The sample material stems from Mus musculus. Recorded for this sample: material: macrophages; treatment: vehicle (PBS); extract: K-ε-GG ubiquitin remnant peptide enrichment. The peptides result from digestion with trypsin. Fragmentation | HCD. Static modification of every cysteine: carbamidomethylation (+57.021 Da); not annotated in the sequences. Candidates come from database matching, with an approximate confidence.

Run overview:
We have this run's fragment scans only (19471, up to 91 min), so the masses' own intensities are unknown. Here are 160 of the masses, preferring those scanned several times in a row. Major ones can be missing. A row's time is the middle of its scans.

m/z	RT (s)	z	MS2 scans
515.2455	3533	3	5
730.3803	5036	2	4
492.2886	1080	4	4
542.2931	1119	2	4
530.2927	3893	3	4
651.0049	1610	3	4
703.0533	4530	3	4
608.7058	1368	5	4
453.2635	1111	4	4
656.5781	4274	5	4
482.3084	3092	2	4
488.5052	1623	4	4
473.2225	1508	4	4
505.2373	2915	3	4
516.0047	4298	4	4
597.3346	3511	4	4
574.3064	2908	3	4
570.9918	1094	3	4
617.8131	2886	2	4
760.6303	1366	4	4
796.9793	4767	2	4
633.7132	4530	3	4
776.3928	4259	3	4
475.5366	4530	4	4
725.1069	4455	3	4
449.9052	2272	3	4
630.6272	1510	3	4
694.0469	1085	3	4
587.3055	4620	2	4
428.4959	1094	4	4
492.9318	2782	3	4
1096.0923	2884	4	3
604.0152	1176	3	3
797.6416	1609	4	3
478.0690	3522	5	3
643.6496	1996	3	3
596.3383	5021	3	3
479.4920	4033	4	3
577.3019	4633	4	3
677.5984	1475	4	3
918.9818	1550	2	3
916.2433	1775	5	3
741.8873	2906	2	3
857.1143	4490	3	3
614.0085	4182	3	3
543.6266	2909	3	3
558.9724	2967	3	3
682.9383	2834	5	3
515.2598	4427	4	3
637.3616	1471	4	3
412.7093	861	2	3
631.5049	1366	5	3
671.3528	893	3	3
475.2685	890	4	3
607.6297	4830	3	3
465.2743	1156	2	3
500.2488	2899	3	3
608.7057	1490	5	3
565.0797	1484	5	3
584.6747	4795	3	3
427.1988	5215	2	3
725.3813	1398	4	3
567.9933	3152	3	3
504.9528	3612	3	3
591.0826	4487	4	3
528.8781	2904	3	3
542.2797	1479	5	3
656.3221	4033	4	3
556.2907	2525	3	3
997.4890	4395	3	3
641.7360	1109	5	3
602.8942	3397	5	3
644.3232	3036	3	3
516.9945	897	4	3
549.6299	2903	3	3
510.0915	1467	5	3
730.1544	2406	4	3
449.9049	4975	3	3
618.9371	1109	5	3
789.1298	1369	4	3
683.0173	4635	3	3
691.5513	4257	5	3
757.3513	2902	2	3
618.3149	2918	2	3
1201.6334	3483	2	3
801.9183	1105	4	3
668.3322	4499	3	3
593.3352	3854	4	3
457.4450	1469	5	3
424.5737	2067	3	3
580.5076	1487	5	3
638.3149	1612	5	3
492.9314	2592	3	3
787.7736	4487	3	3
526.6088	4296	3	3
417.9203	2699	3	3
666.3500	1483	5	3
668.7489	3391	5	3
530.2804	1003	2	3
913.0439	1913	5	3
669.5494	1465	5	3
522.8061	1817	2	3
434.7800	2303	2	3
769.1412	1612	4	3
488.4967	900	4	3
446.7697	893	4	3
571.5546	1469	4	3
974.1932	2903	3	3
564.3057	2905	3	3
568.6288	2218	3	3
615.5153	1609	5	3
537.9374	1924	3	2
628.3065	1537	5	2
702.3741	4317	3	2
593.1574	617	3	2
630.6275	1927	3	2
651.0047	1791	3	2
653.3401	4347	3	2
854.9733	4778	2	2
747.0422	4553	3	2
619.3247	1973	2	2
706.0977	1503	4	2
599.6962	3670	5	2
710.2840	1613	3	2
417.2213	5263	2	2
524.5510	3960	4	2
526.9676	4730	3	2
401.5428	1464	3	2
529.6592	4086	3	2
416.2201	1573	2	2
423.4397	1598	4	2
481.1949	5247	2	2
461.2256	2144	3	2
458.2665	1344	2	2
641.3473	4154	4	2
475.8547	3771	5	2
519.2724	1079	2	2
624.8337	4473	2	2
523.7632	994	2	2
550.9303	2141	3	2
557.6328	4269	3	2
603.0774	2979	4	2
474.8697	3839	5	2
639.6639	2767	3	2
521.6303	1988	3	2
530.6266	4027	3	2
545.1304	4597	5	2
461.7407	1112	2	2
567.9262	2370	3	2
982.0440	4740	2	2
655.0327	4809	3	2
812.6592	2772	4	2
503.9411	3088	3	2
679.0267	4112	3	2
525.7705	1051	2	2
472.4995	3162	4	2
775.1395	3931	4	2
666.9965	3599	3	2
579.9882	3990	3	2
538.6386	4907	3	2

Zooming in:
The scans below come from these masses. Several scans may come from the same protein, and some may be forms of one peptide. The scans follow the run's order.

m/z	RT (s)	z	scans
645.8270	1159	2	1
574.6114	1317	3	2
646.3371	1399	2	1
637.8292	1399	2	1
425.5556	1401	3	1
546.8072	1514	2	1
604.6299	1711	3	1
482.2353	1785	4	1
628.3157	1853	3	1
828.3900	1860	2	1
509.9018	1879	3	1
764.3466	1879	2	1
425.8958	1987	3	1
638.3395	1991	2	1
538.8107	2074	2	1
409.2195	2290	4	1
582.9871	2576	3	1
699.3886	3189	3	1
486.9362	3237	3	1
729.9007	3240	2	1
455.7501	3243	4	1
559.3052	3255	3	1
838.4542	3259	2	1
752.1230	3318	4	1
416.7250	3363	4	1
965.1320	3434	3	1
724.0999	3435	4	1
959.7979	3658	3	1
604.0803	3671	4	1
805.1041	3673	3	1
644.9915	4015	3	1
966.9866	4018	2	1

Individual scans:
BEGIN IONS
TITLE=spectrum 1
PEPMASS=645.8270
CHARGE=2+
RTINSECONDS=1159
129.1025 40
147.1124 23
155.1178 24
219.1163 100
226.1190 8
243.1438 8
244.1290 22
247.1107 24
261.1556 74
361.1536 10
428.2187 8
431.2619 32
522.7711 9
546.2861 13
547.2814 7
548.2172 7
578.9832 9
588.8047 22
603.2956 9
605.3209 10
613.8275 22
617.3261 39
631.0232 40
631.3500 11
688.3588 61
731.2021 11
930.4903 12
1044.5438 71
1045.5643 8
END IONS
Sequence: M(ox)VNK(gg)AADAVNK
Chance of being right: 99%
Alternatives: -
From: Sorting nexin-2 (Snx2, Q9CWK8)
Fragment assignments:
129.1025	y1-H2O
147.1124	y1
219.1163	a2
243.1438	y2-H2O
244.1290	y2-NH3
247.1107	b2
261.1556	y2
361.1536	b3
431.2619	y4
522.7711	y9^2
546.2861	y5
603.2956	b4
613.8275	precursor-CH4SO^2
617.3261	y6
688.3588	y7
930.4903	y8
1044.5438	y9

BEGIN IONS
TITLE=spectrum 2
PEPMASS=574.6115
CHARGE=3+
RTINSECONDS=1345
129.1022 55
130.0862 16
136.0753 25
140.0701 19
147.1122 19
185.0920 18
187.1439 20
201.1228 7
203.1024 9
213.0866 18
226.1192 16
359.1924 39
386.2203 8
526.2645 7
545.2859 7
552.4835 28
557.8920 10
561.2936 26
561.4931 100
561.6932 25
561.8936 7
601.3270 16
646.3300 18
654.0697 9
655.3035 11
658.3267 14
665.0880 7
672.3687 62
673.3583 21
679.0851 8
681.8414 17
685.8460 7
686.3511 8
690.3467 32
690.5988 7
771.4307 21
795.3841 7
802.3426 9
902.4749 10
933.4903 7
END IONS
Sequence: ETEAK(gg)M(ox)MVANKPDK
Chance of being right: 95%
Alternatives: -
From: Sorting nexin-2 (Snx2, Q9CWK8)
Fragment assignments:
129.1022	y1-H2O
130.0862	y1-NH3
147.1122	y1
203.1024	a2
213.0866	b2-H2O
359.1924	y3
386.2203	y7^2
601.3270	y5
646.3300	y10^2
655.3035	b5-H2O
672.3687	y6
681.8414	y11^2
771.4307	y7
802.3426	b6-H2O
902.4749	y8

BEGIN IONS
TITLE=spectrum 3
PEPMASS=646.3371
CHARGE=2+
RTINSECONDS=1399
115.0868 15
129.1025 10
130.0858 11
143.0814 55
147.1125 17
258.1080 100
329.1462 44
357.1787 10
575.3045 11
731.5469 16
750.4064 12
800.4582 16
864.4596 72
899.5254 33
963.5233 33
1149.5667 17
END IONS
Sequence: AADAVNK(gg)M(ox)TIK
Chance of being right: 99%
Alternatives: -
From: Sorting nexin-2 (Snx2, Q9CWK8)
Fragment assignments:
115.0868	a2
129.1025	y1-H2O
130.0858	y1-NH3
143.0814	b2
147.1125	y1
258.1080	b3
329.1462	b4
357.1787	int. ADAV
575.3045	y9^2
750.4064	y5
800.4582	y6-CH4SO
864.4596	y6
899.5254	y7-CH4SO
963.5233	y7

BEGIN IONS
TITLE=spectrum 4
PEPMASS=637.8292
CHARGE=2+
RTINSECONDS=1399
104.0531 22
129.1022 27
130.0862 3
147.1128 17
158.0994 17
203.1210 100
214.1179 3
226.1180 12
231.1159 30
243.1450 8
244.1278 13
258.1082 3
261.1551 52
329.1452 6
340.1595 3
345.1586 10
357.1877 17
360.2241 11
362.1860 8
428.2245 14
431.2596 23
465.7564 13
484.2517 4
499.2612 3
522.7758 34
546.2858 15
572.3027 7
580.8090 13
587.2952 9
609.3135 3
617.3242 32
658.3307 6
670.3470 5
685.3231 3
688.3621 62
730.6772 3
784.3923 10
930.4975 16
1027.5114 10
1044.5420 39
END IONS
Relative to scan 1, the neutral mass is about 16.00 Da lighter. The peaks in common include scan 1's y2, y4, y5, y6, y7, y8, y9 and y9^2. Shifted by that mass: that scan's b2 to 231.1159, b3 to 345.1586, b4 to 587.2952.
Sequence: MVNK(gg)AADAVNK
Chance of being right: 99%
Alternatives: -
From: Sorting nexin-2 (Snx2, Q9CWK8)
Fragment assignments:
104.0531	M immonium
129.1022	y1-H2O
130.0862	y1-NH3
147.1128	y1
203.1210	a2
214.1179	int. VN
231.1159	b2
243.1450	y2-H2O
244.1278	y2-NH3
258.1082	int. AAD
261.1551	y2
329.1452	int. AADA
345.1586	b3
357.1877	int. NK(gg)
360.2241	y3
428.2245	int. NK(gg)A
431.2596	y4
465.7564	y8^2
499.2612	int. NK(gg)AA
522.7758	y9^2
546.2858	y5
572.3027	y10^2
587.2952	b4
617.3242	y6
658.3307	b5
670.3470	y7-H2O
688.3621	y7
930.4975	y8
1027.5114	y9-NH3
1044.5420	y9

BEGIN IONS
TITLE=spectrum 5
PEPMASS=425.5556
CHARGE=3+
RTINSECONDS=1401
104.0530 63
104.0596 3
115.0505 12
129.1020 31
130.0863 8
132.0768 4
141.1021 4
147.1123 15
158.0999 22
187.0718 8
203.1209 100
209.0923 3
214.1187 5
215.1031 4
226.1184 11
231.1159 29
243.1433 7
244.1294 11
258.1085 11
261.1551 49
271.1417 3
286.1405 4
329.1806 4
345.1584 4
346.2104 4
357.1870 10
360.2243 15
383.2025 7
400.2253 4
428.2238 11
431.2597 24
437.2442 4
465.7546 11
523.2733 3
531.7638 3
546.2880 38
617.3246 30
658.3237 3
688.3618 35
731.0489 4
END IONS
The same neutral mass as scan 4, at another charge and at about the same time. The peaks in common include scan 4's y1, y2, y3, y4, y5, y6, y7 and y8^2.
Sequence: MVNK(gg)AADAVNK
Chance of being right: 99%
Alternatives: -
From: Sorting nexin-2 (Snx2, Q9CWK8)
Fragment assignments:
104.0530	M immonium
129.1020	y1-H2O
130.0863	y1-NH3
147.1123	y1
187.0718	int. AD
203.1209	a2
214.1187	int. VN
231.1159	b2
243.1433	y2-H2O
244.1294	y2-NH3
258.1085	int. AAD
261.1551	y2
286.1405	int. DAV
345.1584	b3
357.1870	int. NK(gg)
360.2243	y3
428.2238	int. NK(gg)A
431.2597	y4
465.7546	y8^2
546.2880	y5
617.3246	y6
688.3618	y7

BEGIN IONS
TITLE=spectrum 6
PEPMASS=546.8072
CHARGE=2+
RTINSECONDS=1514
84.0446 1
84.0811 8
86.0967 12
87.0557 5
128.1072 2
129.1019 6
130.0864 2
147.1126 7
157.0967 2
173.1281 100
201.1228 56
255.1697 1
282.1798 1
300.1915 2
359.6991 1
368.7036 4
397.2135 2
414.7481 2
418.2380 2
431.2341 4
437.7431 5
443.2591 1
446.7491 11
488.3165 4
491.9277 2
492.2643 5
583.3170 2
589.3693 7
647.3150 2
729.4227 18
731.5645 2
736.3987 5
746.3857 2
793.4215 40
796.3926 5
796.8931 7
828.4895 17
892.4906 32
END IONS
Sequence: SIVGM(ox)TK(gg)VK
Chance of being right: 99%
Alternatives: -
From: Sorting nexin-2 (Snx2, Q9CWK8)
Fragment assignments:
84.0811	K-NH3 immonium
86.0967	L/I immonium
129.1019	y1-H2O
130.0864	y1-NH3
147.1126	y1
157.0967	int. VG
173.1281	a2
201.1228	b2
282.1798	b3-H2O
300.1915	b3
359.6991	y5-H2O^2
368.7036	y5^2
397.2135	y6^2
414.7481	y7-CH4SO^2
437.7431	y7-H2O^2
443.2591	int. TK(gg)V
446.7491	y7^2
488.3165	y3
589.3693	y4
729.4227	y6-CH4SO
736.3987	y5
793.4215	y6
828.4895	y7-CH4SO
892.4906	y7

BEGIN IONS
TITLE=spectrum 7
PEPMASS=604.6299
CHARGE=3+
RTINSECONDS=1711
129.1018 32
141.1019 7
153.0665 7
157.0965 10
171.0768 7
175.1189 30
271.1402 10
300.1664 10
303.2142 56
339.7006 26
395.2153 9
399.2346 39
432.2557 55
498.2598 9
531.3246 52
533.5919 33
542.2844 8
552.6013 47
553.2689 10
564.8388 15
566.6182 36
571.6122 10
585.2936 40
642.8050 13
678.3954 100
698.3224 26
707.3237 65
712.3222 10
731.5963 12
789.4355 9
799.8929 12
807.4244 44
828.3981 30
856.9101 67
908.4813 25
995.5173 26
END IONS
Sequence: VGK(gg)EDSSSTEFVEKR
Chance of being right: 99%
Alternatives: -
From: Sorting nexin-2 (Snx2, Q9CWK8)
Fragment assignments:
129.1018	a2
157.0965	b2
175.1189	y1
300.1664	int. GK(gg)
303.2142	y2
339.7006	y5^2
395.2153	y6-H2O^2
399.2346	b3
432.2557	y3
498.2598	y8^2
531.3246	y4
552.6013	y13^3
585.2936	y10^2
642.8050	y11^2
678.3954	y5
698.3224	y12-H2O^2
707.3237	y12^2
712.3222	b6-H2O
789.4355	y6-H2O
828.3981	y13^2
856.9101	y14^2
908.4813	y7
995.5173	y8

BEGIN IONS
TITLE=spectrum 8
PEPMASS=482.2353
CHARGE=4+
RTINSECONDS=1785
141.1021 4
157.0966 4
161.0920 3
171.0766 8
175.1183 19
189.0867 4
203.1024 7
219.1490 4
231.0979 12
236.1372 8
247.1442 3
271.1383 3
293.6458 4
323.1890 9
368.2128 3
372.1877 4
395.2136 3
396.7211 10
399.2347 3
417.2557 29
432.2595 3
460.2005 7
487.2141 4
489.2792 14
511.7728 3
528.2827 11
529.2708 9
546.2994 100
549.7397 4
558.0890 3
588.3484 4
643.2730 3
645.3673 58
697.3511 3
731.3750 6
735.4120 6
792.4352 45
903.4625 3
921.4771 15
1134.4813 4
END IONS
Relative to scan 7, the neutral mass is about 114.04 Da heavier. Recurring here: scan 7's b2, b3 and y1. Moved by the same mass, divided by the ion's charge: that scan's y2 to 417.2557, y3 to 546.2994, y4 to 645.3673, y5 to 792.4352, y5^2 to 396.7211.
Sequence: VGK(gg)EDSSSTEFVEK(gg)R
Chance of being right: 85%
Alternatives: other 15%
From: Sorting nexin-2 (Snx2, Q9CWK8)
Fragment assignments:
157.0966	b2
161.0920	int. ST-CO
171.0766	int. ST-H2O
175.1183	y1
189.0867	int. ST
203.1024	int. TE-CO
219.1490	int. FV-CO
231.0979	int. TE
247.1442	int. FV
323.1890	y4^2
372.1877	int. K(gg)E
396.7211	y5^2
399.2347	b3
417.2557	y2
487.2141	int. K(gg)ED
528.2827	b4
529.2708	y3-NH3
546.2994	y3
645.3673	y4
792.4352	y5
903.4625	y6-H2O
921.4771	y6
1134.4813	b10

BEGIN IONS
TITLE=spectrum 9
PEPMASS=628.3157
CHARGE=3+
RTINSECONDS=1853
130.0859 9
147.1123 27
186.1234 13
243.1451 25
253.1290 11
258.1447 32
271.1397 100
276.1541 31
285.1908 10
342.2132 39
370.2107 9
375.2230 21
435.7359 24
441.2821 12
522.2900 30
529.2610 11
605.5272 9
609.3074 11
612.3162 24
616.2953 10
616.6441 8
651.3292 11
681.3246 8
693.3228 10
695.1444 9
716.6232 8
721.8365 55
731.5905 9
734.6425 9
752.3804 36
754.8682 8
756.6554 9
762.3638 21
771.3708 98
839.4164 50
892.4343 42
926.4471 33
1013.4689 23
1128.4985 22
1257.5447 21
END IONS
Sequence: VK(gg)VGKEDSSSTEFVEK
Chance of being right: 99%
Alternatives: -
From: Sorting nexin-2 (Snx2, Q9CWK8)
Fragment assignments:
130.0859	y1-NH3
147.1123	y1
186.1234	int. GK
258.1447	y2-H2O
276.1541	y2
285.1908	int. VGK
342.2132	b2
375.2230	y3
435.7359	b7^2
441.2821	b3
522.2900	y4
651.3292	y5
681.3246	b12^2
693.3228	y12^2
721.8365	y13^2
752.3804	y6
754.8682	b13^2
762.3638	y14-H2O^2
771.3708	y14^2
839.4164	y7
892.4343	y15^2
926.4471	y8
1013.4689	y9
1128.4985	y10
1257.5447	y11

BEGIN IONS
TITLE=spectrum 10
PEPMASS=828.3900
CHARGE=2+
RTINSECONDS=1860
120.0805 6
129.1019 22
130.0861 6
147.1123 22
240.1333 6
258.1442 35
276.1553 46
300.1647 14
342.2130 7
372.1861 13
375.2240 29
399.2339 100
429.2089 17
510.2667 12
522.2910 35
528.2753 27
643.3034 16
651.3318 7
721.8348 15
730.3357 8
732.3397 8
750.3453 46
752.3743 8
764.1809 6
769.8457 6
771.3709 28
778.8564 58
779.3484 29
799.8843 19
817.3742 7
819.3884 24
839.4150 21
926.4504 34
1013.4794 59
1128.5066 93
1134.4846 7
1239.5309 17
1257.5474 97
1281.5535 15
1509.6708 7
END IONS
Against scan 7, this peptide measures about 156.10 Da lighter. Recurring here: that scan's b3. Moved by the same mass: that scan's y2 to 147.1123 (y1 here), y3 to 276.1553 (y2 here), y4 to 375.2240 (y3 here), y5 to 522.2910 (y4 here), y7 to 752.3743 (y6 here).
Sequence: VGK(gg)EDSSSTEFVEK
Chance of being right: 99%
Alternatives: -
From: Sorting nexin-2 (Snx2, Q9CWK8)
Fragment assignments:
120.0805	F immonium
129.1019	a2
130.0861	y1-NH3
147.1123	y1
258.1442	y2-H2O
276.1553	y2
300.1647	int. GK(gg)
372.1861	int. K(gg)E
375.2240	y3
399.2339	b3
429.2089	int. GK(gg)E
510.2667	b4-H2O
522.2910	y4
528.2753	b4
643.3034	b5
651.3318	y5
730.3357	b6
750.3453	y12^2
752.3743	y6
769.8457	y13-H2O^2
778.8564	y13^2
817.3742	b7
819.3884	precursor-H2O^2
839.4150	y7
926.4504	y8
1013.4794	y9
1128.5066	y10
1134.4846	b10
1239.5309	y11-H2O
1257.5474	y11
1281.5535	b11
1509.6708	b13

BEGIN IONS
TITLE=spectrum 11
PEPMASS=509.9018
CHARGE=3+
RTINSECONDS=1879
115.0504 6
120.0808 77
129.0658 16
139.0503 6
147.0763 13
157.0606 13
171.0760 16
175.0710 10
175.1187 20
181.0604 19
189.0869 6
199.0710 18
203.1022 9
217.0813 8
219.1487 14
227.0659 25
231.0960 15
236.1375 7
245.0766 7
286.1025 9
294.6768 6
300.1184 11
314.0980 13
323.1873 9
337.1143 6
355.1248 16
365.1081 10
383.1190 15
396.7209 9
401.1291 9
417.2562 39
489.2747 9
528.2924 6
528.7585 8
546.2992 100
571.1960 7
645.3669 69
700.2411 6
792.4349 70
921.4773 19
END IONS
Relative to scan 8, the neutral mass is about 398.23 Da lighter. Recurring here: that scan's y1, y2, y3, y4, y4^2, y5, y5^2 and y6.
Sequence: EDSSSTEFVEK(gg)R
Chance of being right: 99%
Alternatives: -
From: Sorting nexin-2 (Snx2, Q9CWK8)
Fragment assignments:
120.0808	F immonium
147.0763	int. SS-CO
157.0606	int. SS-H2O
171.0760	int. ST-H2O
175.0710	int. SS
175.1187	y1
189.0869	int. ST
203.1022	int. TE-CO
217.0813	a2
227.0659	b2-H2O
231.0960	int. TE
245.0766	b2
314.0980	b3-H2O
323.1873	y4^2
396.7209	y5^2
401.1291	b4-H2O
417.2562	y2
528.2924	y3-H2O
546.2992	y3
645.3669	y4
792.4349	y5
921.4773	y6

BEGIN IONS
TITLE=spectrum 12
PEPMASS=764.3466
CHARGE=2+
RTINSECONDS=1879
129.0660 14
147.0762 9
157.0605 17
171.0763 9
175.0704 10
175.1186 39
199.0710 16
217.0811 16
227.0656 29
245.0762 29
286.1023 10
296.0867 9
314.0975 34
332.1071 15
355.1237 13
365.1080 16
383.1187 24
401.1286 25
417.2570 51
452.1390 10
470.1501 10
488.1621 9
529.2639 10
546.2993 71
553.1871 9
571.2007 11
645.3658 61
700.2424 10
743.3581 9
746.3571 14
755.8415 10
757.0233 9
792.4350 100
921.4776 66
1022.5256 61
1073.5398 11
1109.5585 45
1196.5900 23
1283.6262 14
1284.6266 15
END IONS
The same neutral mass as scan 11, in a different charge state and at about the same time. The peaks in common include scan 11's b2, y1, y2, y3, y4, y5 and y6.
Sequence: EDSSSTEFVEK(gg)R
Chance of being right: 99%
Alternatives: -
From: Sorting nexin-2 (Snx2, Q9CWK8)
Fragment assignments:
147.0762	int. SS-CO
157.0605	int. SS-H2O
175.0704	int. SS
175.1186	y1
217.0811	a2
227.0656	b2-H2O
245.0762	b2
314.0975	b3-H2O
332.1071	b3
401.1286	b4-H2O
417.2570	y2
488.1621	b5-H2O
546.2993	y3
645.3658	y4
755.8415	precursor-NH3^2
792.4350	y5
921.4776	y6
1022.5256	y7
1109.5585	y8
1196.5900	y9
1283.6262	y10
1284.6266	y10 iso1

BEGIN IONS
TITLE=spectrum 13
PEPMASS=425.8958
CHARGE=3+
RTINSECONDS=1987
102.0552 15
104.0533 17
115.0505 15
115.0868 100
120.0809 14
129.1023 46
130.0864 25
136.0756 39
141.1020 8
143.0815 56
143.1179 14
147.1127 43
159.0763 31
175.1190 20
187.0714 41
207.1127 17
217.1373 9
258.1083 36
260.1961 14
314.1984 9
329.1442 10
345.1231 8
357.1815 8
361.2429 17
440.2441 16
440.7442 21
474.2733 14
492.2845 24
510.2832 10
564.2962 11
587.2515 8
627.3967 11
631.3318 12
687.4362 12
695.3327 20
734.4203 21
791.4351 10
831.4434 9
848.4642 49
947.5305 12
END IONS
Compared with scan 3, this peptide measures about 15.99 Da lighter. Recurring here: that scan's b2, b3, b4 and y1. Moved by the same mass: that scan's y5 to 734.4203, y6 to 848.4642, y7 to 947.5305.
Sequence: AADAVNK(gg)MTIK
Chance of being right: 99%
Alternatives: -
From: Sorting nexin-2 (Snx2, Q9CWK8)
Fragment assignments:
104.0533	M immonium
115.0868	a2
129.1023	y1-H2O
130.0864	y1-NH3
143.0815	b2
147.1127	y1
159.0763	int. AD-CO
187.0714	int. AD
258.1083	b3
260.1961	y2
329.1442	b4
361.2429	y3
474.2733	y7^2
492.2845	y4
734.4203	y5
831.4434	y6-NH3
848.4642	y6
947.5305	y7

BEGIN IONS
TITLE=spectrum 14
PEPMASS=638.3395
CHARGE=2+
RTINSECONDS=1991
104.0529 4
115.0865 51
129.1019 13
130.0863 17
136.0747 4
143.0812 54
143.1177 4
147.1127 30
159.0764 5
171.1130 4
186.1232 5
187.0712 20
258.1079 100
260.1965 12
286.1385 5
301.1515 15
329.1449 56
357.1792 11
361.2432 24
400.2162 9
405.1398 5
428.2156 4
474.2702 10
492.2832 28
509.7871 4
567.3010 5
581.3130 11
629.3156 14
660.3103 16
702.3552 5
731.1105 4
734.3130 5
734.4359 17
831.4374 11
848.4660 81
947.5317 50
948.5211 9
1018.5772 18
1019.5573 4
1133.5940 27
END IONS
Same neutral mass as scan 13, at another charge and at about the same time. The peaks in common include scan 13's b4, y1, y2, y3, y4, y6, y7 and y7^2.
Sequence: AADAVNK(gg)MTIK
Chance of being right: 99%
Alternatives: -
From: Sorting nexin-2 (Snx2, Q9CWK8)
Fragment assignments:
104.0529	M immonium
115.0865	a2
129.1019	y1-H2O
130.0863	y1-NH3
143.0812	b2
143.1177	int. AV-CO
147.1127	y1
159.0764	int. AD-CO
171.1130	int. AV
187.0712	int. AD
258.1079	b3
260.1965	y2
286.1385	int. DAV
301.1515	a4
329.1449	b4
357.1792	int. ADAV
361.2432	y3
400.2162	a5
428.2156	b5
474.2702	y7^2
492.2832	y4
509.7871	y8^2
567.3010	y9^2
831.4374	y6-NH3
848.4660	y6
947.5317	y7
1018.5772	y8
1133.5940	y9

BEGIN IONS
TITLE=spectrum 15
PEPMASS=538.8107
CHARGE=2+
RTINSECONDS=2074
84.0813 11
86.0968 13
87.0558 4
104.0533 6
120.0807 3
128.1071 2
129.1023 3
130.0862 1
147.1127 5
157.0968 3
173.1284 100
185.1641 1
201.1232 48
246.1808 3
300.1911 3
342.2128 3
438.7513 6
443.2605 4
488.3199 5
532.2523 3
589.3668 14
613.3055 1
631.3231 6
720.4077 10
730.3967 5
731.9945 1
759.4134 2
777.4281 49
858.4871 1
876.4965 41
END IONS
Compared with scan 6, the neutral mass is about 15.99 Da lighter. Shared peaks include that scan's b2, b3, y1, y3 and y4. Shifted by that mass, divided by the ion's charge: scan 6's y5 to 720.4077, y6 to 777.4281, y7 to 876.4965, y7^2 to 438.7513.
Sequence: SIVGMTK(gg)VK
Chance of being right: 99%
Alternatives: -
From: Sorting nexin-2 (Snx2, Q9CWK8)
Fragment assignments:
84.0813	K-NH3 immonium
86.0968	L/I immonium
104.0533	M immonium
129.1023	y1-H2O
130.0862	y1-NH3
147.1127	y1
157.0968	int. VG
173.1284	a2
201.1232	b2
246.1808	y2
300.1911	b3
342.2128	int. K(gg)V
438.7513	y7^2
443.2605	int. TK(gg)V
488.3199	y3
532.2523	int. GMTK(gg)
589.3668	y4
720.4077	y5
759.4134	y6-H2O
777.4281	y6
858.4871	y7-H2O
876.4965	y7

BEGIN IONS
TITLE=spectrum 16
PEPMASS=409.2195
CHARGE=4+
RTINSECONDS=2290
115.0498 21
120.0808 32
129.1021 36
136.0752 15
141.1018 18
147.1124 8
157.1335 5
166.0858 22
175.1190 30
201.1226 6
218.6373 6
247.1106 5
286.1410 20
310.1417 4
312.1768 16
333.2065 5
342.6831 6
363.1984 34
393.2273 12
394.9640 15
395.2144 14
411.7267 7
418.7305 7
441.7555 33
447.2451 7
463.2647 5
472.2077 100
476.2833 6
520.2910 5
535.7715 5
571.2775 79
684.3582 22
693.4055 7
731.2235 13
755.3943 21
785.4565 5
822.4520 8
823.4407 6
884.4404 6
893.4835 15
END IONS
Sequence: K(gg)LHASVEALVCHR
Chance of being right: 99%
Alternatives: -
From: Sorting nexin-2 (Snx2, Q9CWK8)
Fragment assignments:
175.1190	y1
286.1410	y4^2
312.1768	y2
342.6831	y5^2
472.2077	y3
535.7715	y9^2
571.2775	y4
684.3582	y5
755.3943	y6
884.4404	y7

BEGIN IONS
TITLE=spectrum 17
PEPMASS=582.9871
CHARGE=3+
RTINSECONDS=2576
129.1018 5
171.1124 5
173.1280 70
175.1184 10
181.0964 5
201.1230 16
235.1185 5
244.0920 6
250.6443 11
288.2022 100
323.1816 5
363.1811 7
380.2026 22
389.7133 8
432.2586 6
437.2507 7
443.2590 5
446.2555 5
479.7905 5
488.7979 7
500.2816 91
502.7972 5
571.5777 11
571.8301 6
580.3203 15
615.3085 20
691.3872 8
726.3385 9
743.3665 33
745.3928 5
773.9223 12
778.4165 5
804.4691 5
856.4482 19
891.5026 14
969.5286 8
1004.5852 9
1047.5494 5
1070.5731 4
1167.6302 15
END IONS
Sequence: TVK(gg)HPTLLQDPDLR
Chance of being right: 99%
Alternatives: -
From: Sorting nexin-2 (Snx2, Q9CWK8)
Fragment assignments:
173.1280	a2
175.1184	y1
201.1230	b2
235.1185	int. HP
244.0920	int. QD
250.6443	y4^2
288.2022	y2
363.1811	y6-H2O^2
380.2026	int. K(gg)H
389.7133	b6^2
437.2507	b7-H2O^2
443.2590	b3
446.2555	b7^2
500.2816	y4
502.7972	b8^2
580.3203	b4
615.3085	y5
726.3385	y6-NH3
743.3665	y6
773.9223	y12^2
778.4165	b6
856.4482	y7
891.5026	b7
969.5286	y8
1004.5852	b8
1070.5731	y9
1167.6302	y10

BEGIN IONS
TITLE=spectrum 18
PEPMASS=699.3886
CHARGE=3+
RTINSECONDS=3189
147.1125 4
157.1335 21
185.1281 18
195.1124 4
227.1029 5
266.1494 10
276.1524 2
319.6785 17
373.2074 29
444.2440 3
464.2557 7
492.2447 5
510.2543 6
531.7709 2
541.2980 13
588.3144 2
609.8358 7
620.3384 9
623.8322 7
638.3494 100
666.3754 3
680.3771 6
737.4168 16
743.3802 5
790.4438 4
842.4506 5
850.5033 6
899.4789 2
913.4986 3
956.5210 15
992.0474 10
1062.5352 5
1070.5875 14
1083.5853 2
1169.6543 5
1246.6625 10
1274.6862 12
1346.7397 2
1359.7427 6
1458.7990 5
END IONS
Sequence: LASK(gg)YLHVGYIVPPAPEK
Chance of being right: 99%
Alternatives: -
From: Sorting nexin-2 (Snx2, Q9CWK8)
Fragment assignments:
147.1125	y1
157.1335	a2
185.1281	b2
195.1124	int. PP
227.1029	int. PE
266.1494	int. PPA
276.1524	y2
319.6785	y6^2
373.2074	y3
444.2440	y4
464.2557	b7^2
492.2447	int. PPAPE
541.2980	y5
620.3384	y6-H2O
623.8322	b10^2
638.3494	y6
680.3771	b11^2
737.4168	y7
790.4438	b6
850.5033	y8
956.5210	y16^2
1070.5875	y10
1083.5853	b9
1169.6543	y11
1246.6625	b10
1359.7427	b11
1458.7990	b12

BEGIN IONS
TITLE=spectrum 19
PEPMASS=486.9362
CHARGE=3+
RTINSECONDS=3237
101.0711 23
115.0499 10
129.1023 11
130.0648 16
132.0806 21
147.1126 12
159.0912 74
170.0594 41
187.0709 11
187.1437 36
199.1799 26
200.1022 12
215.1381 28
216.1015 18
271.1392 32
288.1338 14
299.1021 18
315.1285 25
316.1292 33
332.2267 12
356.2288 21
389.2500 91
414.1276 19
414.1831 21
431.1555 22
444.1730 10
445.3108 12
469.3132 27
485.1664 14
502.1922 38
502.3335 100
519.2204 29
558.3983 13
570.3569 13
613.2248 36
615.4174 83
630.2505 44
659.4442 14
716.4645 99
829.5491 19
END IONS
Sequence: WEDAQITLLK(gg)K
Chance of being right: 98%
Alternatives: -
From: Sorting nexin-2 (Snx2, Q9CWK8)
Fragment assignments:
101.0711	Q immonium
129.1023	y1-H2O
147.1126	y1
159.0912	W immonium
187.0709	int. DA
187.1437	int. IT-CO
200.1022	int. AQ
215.1381	int. IT
288.1338	a2
315.1285	int. DAQ
316.1292	b2
356.2288	int. LK(gg)
389.2500	y2
431.1555	b3
444.1730	int. EDAQ
469.3132	int. LLK(gg)
502.1922	b4
502.3335	y3
570.3569	int. TLLK(gg)
613.2248	b5-NH3
615.4174	y4
630.2505	b5
716.4645	y5
829.5491	y6

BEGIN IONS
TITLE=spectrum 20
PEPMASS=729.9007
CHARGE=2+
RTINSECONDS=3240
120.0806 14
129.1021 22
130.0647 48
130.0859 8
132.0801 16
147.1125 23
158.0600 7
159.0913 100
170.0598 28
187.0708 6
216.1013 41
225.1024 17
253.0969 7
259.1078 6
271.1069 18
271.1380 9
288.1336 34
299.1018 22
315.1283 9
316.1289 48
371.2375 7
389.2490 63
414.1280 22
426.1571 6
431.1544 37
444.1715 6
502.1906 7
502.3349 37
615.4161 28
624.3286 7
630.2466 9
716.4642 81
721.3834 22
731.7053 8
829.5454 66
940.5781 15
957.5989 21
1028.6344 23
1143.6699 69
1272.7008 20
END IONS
Same neutral mass as scan 19, in a different charge state and at about the same time. The peaks in common include scan 19's b4, b5, y1, y2, y3, y4, y5 and y6.
Sequence: WEDAQITLLK(gg)K
Chance of being right: 99%
Alternatives: -
From: Sorting nexin-2 (Snx2, Q9CWK8)
Fragment assignments:
129.1021	y1-H2O
130.0859	y1-NH3
147.1125	y1
159.0913	W immonium
187.0708	int. DA
288.1336	a2
315.1283	int. DAQ
316.1289	b2
371.2375	y2-H2O
389.2490	y2
431.1544	b3
444.1715	int. EDAQ
502.1906	b4
502.3349	y3
615.4161	y4
630.2466	b5
716.4642	y5
721.3834	precursor-NH3^2
829.5454	y6
940.5781	y7-NH3
957.5989	y7
1028.6344	y8
1143.6699	y9
1272.7008	y10

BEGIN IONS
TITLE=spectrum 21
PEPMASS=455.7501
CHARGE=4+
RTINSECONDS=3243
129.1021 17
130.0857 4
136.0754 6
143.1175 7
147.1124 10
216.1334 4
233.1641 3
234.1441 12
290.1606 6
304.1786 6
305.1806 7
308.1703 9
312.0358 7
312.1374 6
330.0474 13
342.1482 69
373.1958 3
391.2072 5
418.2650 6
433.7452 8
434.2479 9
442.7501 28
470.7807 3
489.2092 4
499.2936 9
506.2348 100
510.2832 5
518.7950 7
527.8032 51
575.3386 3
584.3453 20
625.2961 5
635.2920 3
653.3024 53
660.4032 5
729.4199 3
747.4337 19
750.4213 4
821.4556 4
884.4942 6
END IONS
Sequence: RFSDFLGLHSK(gg)LASK
Chance of being right: 99%
Alternatives: -
From: Sorting nexin-2 (Snx2, Q9CWK8)
Fragment assignments:
129.1021	y1-H2O
130.0857	y1-NH3
147.1124	y1
216.1334	y2-H2O
234.1441	y2
304.1786	b2
305.1806	y3
308.1703	int. GLH
373.1958	b3-H2O
391.2072	b3
418.2650	y4
433.7452	y7-H2O^2
434.2479	y7-H2O^2 iso1
442.7501	y7^2
489.2092	b4-NH3
499.2936	y8^2
506.2348	b4
518.7950	y9-H2O^2
527.8032	y9^2
575.3386	y10-H2O^2
584.3453	y10^2
635.2920	b5-H2O
653.3024	b5
660.4032	y5
729.4199	y6-H2O
747.4337	y6
884.4942	y7

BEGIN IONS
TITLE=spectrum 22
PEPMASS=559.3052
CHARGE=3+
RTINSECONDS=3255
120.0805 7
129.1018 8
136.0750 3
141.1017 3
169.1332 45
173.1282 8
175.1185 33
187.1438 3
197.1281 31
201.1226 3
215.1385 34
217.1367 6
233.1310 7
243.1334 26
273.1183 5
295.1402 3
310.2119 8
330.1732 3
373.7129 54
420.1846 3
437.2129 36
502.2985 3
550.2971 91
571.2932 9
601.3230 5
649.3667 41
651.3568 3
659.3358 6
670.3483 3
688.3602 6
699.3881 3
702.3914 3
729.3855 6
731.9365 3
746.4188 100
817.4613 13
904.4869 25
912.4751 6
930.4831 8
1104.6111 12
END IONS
Sequence: IESK(gg)SISAPVIFDR
Chance of being right: 99%
Alternatives: -
From: Sorting nexin-2 (Snx2, Q9CWK8)
Fragment assignments:
120.0805	F immonium
169.1332	int. PV-CO
173.1282	int. SI-CO
175.1185	y1
197.1281	int. PV
201.1226	int. SI
215.1385	a2
243.1334	b2
273.1183	y2-NH3
310.2119	int. PVI
330.1732	b5^2
373.7129	y6^2
420.1846	y3-NH3
437.2129	y3
550.2971	y4
649.3667	y5
659.3358	b5
729.3855	y6-NH3
746.4188	y6
817.4613	y7
904.4869	y8
912.4751	b8-H2O
930.4831	b8
1104.6111	y10

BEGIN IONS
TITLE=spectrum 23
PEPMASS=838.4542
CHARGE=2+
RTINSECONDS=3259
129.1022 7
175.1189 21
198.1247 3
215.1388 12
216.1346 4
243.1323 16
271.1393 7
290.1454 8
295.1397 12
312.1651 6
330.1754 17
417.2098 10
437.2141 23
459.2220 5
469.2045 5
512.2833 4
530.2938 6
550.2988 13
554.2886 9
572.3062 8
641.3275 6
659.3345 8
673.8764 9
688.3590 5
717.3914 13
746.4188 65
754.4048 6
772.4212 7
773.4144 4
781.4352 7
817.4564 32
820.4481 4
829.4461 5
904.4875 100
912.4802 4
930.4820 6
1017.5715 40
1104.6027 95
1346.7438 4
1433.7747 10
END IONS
Same neutral mass as scan 22, at another charge and at about the same time. Recurring here: scan 22's b8, y1, y3, y4, y6, y7, y8 and y10.
Sequence: IESK(gg)SISAPVIFDR
Chance of being right: 99%
Alternatives: -
From: Sorting nexin-2 (Snx2, Q9CWK8)
Fragment assignments:
175.1189	y1
215.1388	a2
243.1323	b2
290.1454	y2
312.1651	int. SK(gg)-H2O
330.1754	int. SK(gg)
417.2098	int. SK(gg)S
437.2141	y3
459.2220	int. ESK(gg)
530.2938	int. SK(gg)SI
550.2988	y4
554.2886	b4-H2O
572.3062	b4
641.3275	b5-H2O
659.3345	b5
673.8764	y11^2
717.3914	y12^2
746.4188	y6
754.4048	b6-H2O
772.4212	b6
817.4564	y7
829.4461	precursor-H2O^2
904.4875	y8
912.4802	b8-H2O
930.4820	b8
1017.5715	y9
1104.6027	y10
1346.7438	y11
1433.7747	y12

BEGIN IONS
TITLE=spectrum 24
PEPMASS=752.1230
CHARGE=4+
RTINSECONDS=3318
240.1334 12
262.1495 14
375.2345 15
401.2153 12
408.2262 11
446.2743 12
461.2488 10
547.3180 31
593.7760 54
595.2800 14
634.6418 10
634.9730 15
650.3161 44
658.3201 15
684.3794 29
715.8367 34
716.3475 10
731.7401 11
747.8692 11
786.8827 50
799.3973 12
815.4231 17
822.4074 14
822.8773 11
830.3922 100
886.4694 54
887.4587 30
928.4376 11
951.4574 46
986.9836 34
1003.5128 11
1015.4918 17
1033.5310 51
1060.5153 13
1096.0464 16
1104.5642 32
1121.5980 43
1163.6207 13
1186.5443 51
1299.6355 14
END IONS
Sequence: KELSANTAAFAK(gg)SAAMLGNSEDHTALSR
Chance of being right: 99%
Alternatives: -
From: Sorting nexin-2 (Snx2, Q9CWK8)
Fragment assignments:
240.1334	b2-H2O
262.1495	y2
375.2345	y3
401.2153	int. AK(gg)S
446.2743	y4
461.2488	int. FAK(gg)
547.3180	y5
593.7760	y11^2
634.6418	y17^3
634.9730	y17^3 iso1
650.3161	y12^2
658.3201	y18^3
684.3794	y6
715.8367	y13^2
747.8692	precursor-NH3^4
786.8827	y15^2
799.3973	y7
815.4231	b8
830.3922	y16^2
886.4694	b9
928.4376	y8
951.4574	y17^2
986.9836	y18^2
1015.4918	y9
1033.5310	b10
1060.5153	y19^2
1096.0464	y20^2
1104.5642	b11
1186.5443	y11
1299.6355	y12

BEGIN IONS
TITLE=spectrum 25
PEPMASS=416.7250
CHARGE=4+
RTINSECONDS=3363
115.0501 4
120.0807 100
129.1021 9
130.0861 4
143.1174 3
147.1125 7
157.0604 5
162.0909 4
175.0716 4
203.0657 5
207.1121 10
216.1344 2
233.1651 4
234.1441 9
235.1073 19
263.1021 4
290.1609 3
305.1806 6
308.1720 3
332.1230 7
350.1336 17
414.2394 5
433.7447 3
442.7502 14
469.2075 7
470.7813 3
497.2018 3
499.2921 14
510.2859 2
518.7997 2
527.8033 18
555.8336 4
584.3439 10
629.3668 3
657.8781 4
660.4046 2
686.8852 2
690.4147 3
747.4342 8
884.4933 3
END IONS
Against scan 21, this peptide measures about 156.10 Da lighter. Recurring here: scan 21's y3, y5, y6, y7, y7^2, y8^2, y9^2 and y10^2. Shifted by that mass: that scan's b3 to 235.1073 (b2 here), b4 to 350.1336 (b3 here), b5 to 497.2018 (b4 here).
Sequence: FSDFLGLHSK(gg)LASK
Chance of being right: 99%
Alternatives: -
From: Sorting nexin-2 (Snx2, Q9CWK8)
Fragment assignments:
120.0807	F immonium
129.1021	y1-H2O
130.0861	y1-NH3
147.1125	y1
175.0716	int. SD-CO
203.0657	int. SD
207.1121	a2
216.1344	y2-H2O
234.1441	y2
235.1073	b2
263.1021	int. DF
305.1806	y3
308.1720	int. GLH
332.1230	b3-H2O
350.1336	b3
433.7447	y7-H2O^2
442.7502	y7^2
469.2075	a4
497.2018	b4
499.2921	y8^2
518.7997	y9-H2O^2
527.8033	y9^2
584.3439	y10^2
657.8781	y11^2
660.4046	y5
747.4342	y6
884.4933	y7

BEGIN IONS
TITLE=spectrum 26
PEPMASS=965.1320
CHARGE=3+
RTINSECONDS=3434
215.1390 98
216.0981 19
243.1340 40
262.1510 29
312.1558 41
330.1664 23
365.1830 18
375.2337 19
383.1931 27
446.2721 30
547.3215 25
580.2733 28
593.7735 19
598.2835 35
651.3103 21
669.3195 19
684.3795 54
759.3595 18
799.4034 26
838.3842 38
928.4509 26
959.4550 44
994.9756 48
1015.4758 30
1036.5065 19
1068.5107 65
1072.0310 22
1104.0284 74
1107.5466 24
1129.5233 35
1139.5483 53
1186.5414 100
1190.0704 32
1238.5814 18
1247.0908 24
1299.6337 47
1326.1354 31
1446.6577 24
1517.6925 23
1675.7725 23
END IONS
Against scan 24, the neutral mass is about 112.09 Da lighter. Recurring here: scan 24's y5, y6, y7, y8, y9, y11, y11^2 and y12.
Sequence: ELSANTAAFAK(gg)SAAM(ox)LGNSEDHTALSR
Chance of being right: 99%
Alternatives: -
From: Sorting nexin-2 (Snx2, Q9CWK8)
Fragment assignments:
215.1390	a2
216.0981	int. NT
243.1340	b2
262.1510	y2
312.1558	b3-H2O
330.1664	b3
375.2337	y3
383.1931	b4-H2O
446.2721	y4
547.3215	y5
593.7735	y11^2
598.2835	b6-H2O
669.3195	b7-H2O
684.3795	y6
759.3595	y14^2
799.4034	y7
838.3842	y16^2
928.4509	y8
959.4550	y17^2
994.9756	y18^2
1015.4758	y9
1036.5065	y19-CH4SO^2
1068.5107	y19^2
1072.0310	y20-CH4SO^2
1104.0284	y20^2
1107.5466	y21-CH4SO^2
1129.5233	y10
1139.5483	y21^2
1186.5414	y11
1190.0704	y22^2
1238.5814	y23-NH3^2
1247.0908	y23^2
1299.6337	y12
1326.1354	y25^2
1446.6577	y13
1517.6925	y14
1675.7725	y16

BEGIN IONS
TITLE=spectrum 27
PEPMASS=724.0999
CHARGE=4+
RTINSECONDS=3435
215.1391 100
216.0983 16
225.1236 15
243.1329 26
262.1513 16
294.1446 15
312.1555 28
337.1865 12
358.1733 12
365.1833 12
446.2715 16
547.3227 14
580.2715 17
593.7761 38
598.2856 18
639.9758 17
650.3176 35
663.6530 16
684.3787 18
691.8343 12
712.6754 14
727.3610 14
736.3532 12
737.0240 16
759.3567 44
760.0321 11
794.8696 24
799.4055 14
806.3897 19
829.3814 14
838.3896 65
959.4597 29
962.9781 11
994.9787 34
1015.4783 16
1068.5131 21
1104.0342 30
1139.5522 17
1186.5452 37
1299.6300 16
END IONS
Same neutral mass as scan 26, in a different charge state and at about the same time. Recurring here: scan 26's y12, y14^2, y16^2, y17^2, y18^2, y19^2, y20^2 and y21^2.
Sequence: ELSANTAAFAK(gg)SAAM(ox)LGNSEDHTALSR
Chance of being right: 99%
Alternatives: -
From: Sorting nexin-2 (Snx2, Q9CWK8)
Fragment assignments:
215.1391	a2
216.0983	int. NT
225.1236	b2-H2O
243.1329	b2
262.1513	y2
312.1555	b3-H2O
358.1733	int. ANTA
446.2715	y4
547.3227	y5
593.7761	y11^2
598.2856	b6-H2O
639.9758	y17^3
650.3176	y12^2
663.6530	y18^3
684.3787	y6
691.8343	y26^4
712.6754	y19^3
736.3532	y20^3
759.3567	y14^2
760.0321	y21^3
794.8696	y15^2
799.4055	y7
806.3897	y16-CH4SO^2
829.3814	y16-H2O^2
838.3896	y16^2
959.4597	y17^2
962.9781	y18-CH4SO^2
994.9787	y18^2
1015.4783	y9
1068.5131	y19^2
1104.0342	y20^2
1139.5522	y21^2
1186.5452	y11
1299.6300	y12

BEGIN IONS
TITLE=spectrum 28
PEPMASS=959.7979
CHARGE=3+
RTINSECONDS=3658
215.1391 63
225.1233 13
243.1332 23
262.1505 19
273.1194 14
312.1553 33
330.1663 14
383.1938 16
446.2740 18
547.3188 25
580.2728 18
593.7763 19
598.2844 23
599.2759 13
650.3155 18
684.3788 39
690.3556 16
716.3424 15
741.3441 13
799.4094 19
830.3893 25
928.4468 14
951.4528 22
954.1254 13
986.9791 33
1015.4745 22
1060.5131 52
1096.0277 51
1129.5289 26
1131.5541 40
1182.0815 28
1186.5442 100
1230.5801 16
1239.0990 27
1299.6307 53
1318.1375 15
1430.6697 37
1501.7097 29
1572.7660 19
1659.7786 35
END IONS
Relative to scan 27, this peptide measures about 16.00 Da lighter. Shared peaks include that scan's y5, y6, y7, y9, y11, y11^2, y12 and y12^2. Shifted by that mass, divided by the ion's charge: scan 27's y16^2 to 830.3893, y17^2 to 951.4528, y18^2 to 986.9791, y19^2 to 1060.5131, y20^2 to 1096.0277.
Sequence: ELSANTAAFAK(gg)SAAMLGNSEDHTALSR
Chance of being right: 99%
Alternatives: -
From: Sorting nexin-2 (Snx2, Q9CWK8)
Fragment assignments:
215.1391	a2
225.1233	b2-H2O
243.1332	b2
262.1505	y2
273.1194	int. SAN
312.1553	b3-H2O
330.1663	b3
383.1938	b4-H2O
446.2740	y4
547.3188	y5
593.7763	y11^2
598.2844	b6-H2O
599.2759	b6-NH3
650.3155	y12^2
684.3788	y6
741.3441	b8-NH3
799.4094	y7
830.3893	y16^2
928.4468	y8
951.4528	y17^2
954.1254	precursor-NH3^3
986.9791	y18^2
1015.4745	y9
1060.5131	y19^2
1096.0277	y20^2
1129.5289	y10
1131.5541	y21^2
1182.0815	y22^2
1186.5442	y11
1230.5801	y23-NH3^2
1239.0990	y23^2
1299.6307	y12
1318.1375	y25^2
1430.6697	y13
1501.7097	y14
1572.7660	y15
1659.7786	y16

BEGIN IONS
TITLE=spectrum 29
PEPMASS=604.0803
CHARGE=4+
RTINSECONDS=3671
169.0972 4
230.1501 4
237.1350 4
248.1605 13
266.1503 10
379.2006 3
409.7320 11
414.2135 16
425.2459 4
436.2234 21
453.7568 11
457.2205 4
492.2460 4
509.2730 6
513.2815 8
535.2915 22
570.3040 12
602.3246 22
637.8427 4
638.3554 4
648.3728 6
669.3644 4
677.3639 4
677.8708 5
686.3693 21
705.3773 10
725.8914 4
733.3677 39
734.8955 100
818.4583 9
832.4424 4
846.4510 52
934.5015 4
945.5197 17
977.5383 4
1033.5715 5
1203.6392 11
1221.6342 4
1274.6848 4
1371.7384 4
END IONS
Sequence: YLHVGYIVPPAPEK(gg)SIVGMTK
Chance of being right: 99%
Alternatives: -
From: Sorting nexin-2 (Snx2, Q9CWK8)
Fragment assignments:
169.0972	int. PA
230.1501	y2-H2O
237.1350	int. HV
248.1605	y2
266.1503	int. PPA
379.2006	y3
414.2135	b3
436.2234	y4
457.2205	int. HVGY
492.2460	int. PPAPE
513.2815	b4
535.2915	y5
570.3040	b5
602.3246	y10^2
637.8427	y11^2
648.3728	y6
677.3639	y12-H2O^2
677.8708	y12-H2O^2 iso1
686.3693	y12^2
705.3773	a6
725.8914	y13-H2O^2
733.3677	b6
734.8955	y13^2
818.4583	a7
846.4510	b7
945.5197	b8
977.5383	y8
1203.6392	y10
1274.6848	y11
1371.7384	y12

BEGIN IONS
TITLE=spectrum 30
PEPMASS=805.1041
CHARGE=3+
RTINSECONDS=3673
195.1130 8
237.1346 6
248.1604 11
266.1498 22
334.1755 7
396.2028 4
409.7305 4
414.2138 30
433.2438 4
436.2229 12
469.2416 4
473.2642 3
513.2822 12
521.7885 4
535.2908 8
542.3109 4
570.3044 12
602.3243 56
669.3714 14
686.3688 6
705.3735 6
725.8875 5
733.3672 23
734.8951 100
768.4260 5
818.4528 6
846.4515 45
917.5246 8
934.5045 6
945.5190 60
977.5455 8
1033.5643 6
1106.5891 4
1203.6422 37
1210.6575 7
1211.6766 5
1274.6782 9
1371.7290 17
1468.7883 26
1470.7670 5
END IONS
The same neutral mass as scan 29, in a different charge state and at about the same time. The peaks in common include that scan's y5, y8, y10, y10^2, y11, y12, y12^2 and y13^2.
Sequence: YLHVGYIVPPAPEK(gg)SIVGMTK
Chance of being right: 99%
Alternatives: -
From: Sorting nexin-2 (Snx2, Q9CWK8)
Fragment assignments:
195.1130	int. PP
237.1346	int. HV
248.1604	y2
266.1498	int. PPA
334.1755	int. GYI
396.2028	b3-H2O
414.2138	b3
433.2438	int. VGYI
436.2229	y4
469.2416	int. PEK(gg)
473.2642	b8^2
513.2822	b4
521.7885	b9^2
535.2908	y5
542.3109	a5
570.3044	b5
602.3243	y10^2
686.3688	y12^2
705.3735	a6
725.8875	y13-H2O^2
733.3672	b6
734.8951	y13^2
768.4260	int. PEK(gg)SIV
818.4528	a7
846.4515	b7
917.5246	a8
945.5190	b8
977.5455	y8
1106.5891	y9
1203.6422	y10
1210.6575	b11
1274.6782	y11
1371.7290	y12
1468.7883	y13

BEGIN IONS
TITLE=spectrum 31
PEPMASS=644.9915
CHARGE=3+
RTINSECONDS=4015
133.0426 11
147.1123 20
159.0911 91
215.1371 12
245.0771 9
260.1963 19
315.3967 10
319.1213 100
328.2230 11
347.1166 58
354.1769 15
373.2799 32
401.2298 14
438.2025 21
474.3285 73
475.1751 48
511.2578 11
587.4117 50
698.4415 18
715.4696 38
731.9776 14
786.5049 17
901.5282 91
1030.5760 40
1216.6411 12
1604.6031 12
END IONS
Sequence: CWQK(gg)WEDAQITLLK
Chance of being right: 99%
Alternatives: -
From: Sorting nexin-2 (Snx2, Q9CWK8)
Fragment assignments:
133.0426	a1
147.1123	y1
159.0911	W immonium
215.1371	int. IT
245.0771	int. ED
260.1963	y2
319.1213	a2
328.2230	int. ITL
347.1166	b2
373.2799	y3
474.3285	y4
475.1751	b3
587.4117	y5
698.4415	y6-NH3
715.4696	y6
786.5049	y7
901.5282	y8
1030.5760	y9

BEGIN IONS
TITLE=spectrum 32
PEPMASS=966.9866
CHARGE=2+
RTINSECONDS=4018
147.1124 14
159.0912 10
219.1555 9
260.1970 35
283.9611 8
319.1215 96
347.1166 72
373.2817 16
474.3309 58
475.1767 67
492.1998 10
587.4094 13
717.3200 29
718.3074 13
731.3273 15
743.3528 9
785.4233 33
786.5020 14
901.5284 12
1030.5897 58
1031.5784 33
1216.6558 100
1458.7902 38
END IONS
Same neutral mass as scan 31, in a different charge state and at about the same time. Shared peaks include scan 31's y1, y2, y3, y4, y5, y7, y8 and y9.
Sequence: CWQK(gg)WEDAQITLLK
Chance of being right: 99%
Alternatives: -
From: Sorting nexin-2 (Snx2, Q9CWK8)
Fragment assignments:
147.1124	y1
159.0912	W immonium
260.1970	y2
319.1215	a2
347.1166	b2
373.2817	y3
474.3309	y4
475.1767	b3
587.4094	y5
717.3200	b4
785.4233	y12-NH3^2
786.5020	y7
901.5284	y8
1030.5897	y9
1216.6558	y10
1458.7902	y11

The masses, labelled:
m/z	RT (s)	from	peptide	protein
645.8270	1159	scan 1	M(ox)VNK(gg)AADAVNK	Snx2
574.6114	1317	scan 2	ETEAK(gg)M(ox)MVANKPDK	Snx2
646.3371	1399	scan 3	AADAVNK(gg)M(ox)TIK	Snx2
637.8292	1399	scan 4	MVNK(gg)AADAVNK	Snx2
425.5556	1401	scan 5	MVNK(gg)AADAVNK	Snx2
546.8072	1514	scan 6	SIVGM(ox)TK(gg)VK	Snx2
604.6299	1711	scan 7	VGK(gg)EDSSSTEFVEKR	Snx2
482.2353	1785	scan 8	VGK(gg)EDSSSTEFVEK(gg)R	Snx2
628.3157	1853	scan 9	VK(gg)VGKEDSSSTEFVEK	Snx2
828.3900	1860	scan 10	VGK(gg)EDSSSTEFVEK	Snx2
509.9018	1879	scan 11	EDSSSTEFVEK(gg)R	Snx2
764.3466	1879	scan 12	EDSSSTEFVEK(gg)R	Snx2
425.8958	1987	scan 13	AADAVNK(gg)MTIK	Snx2
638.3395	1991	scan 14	AADAVNK(gg)MTIK	Snx2
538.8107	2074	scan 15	SIVGMTK(gg)VK	Snx2
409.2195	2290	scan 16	K(gg)LHASVEALVCHR	Snx2
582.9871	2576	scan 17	TVK(gg)HPTLLQDPDLR	Snx2
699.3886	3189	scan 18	LASK(gg)YLHVGYIVPPAPEK	Snx2
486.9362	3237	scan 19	WEDAQITLLK(gg)K	Snx2
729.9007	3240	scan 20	WEDAQITLLK(gg)K	Snx2
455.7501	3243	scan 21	RFSDFLGLHSK(gg)LASK	Snx2
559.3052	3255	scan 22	IESK(gg)SISAPVIFDR	Snx2
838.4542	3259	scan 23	IESK(gg)SISAPVIFDR	Snx2
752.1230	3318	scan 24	KELSANTAAFAK(gg)SAAMLGNSEDHTALSR	Snx2
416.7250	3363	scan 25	FSDFLGLHSK(gg)LASK	Snx2
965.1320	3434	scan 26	ELSANTAAFAK(gg)SAAM(ox)LGNSEDHTALSR	Snx2
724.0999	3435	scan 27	ELSANTAAFAK(gg)SAAM(ox)LGNSEDHTALSR	Snx2
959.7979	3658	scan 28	ELSANTAAFAK(gg)SAAMLGNSEDHTALSR	Snx2
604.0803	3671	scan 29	YLHVGYIVPPAPEK(gg)SIVGMTK	Snx2
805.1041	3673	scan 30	YLHVGYIVPPAPEK(gg)SIVGMTK	Snx2
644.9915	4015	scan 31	CWQK(gg)WEDAQITLLK	Snx2
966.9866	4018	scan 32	CWQK(gg)WEDAQITLLK	Snx2

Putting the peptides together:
- Scans 1, 2, 3, 4, 5, 6, 7, 8, 9, 10, 11, 12, 13, 14, 15, 16, 17, 18, 19, 20, 21, 22, 23, 24, 25, 26, 27, 28, 29, 30, 31 and 32: 19 peptides of Sorting nexin-2 (Snx2, Q9CWK8). These scans cover residues 113-126, 183-235, 246-259, 284-298, 322-362, 413-427 and 429-442 of its 519 residues.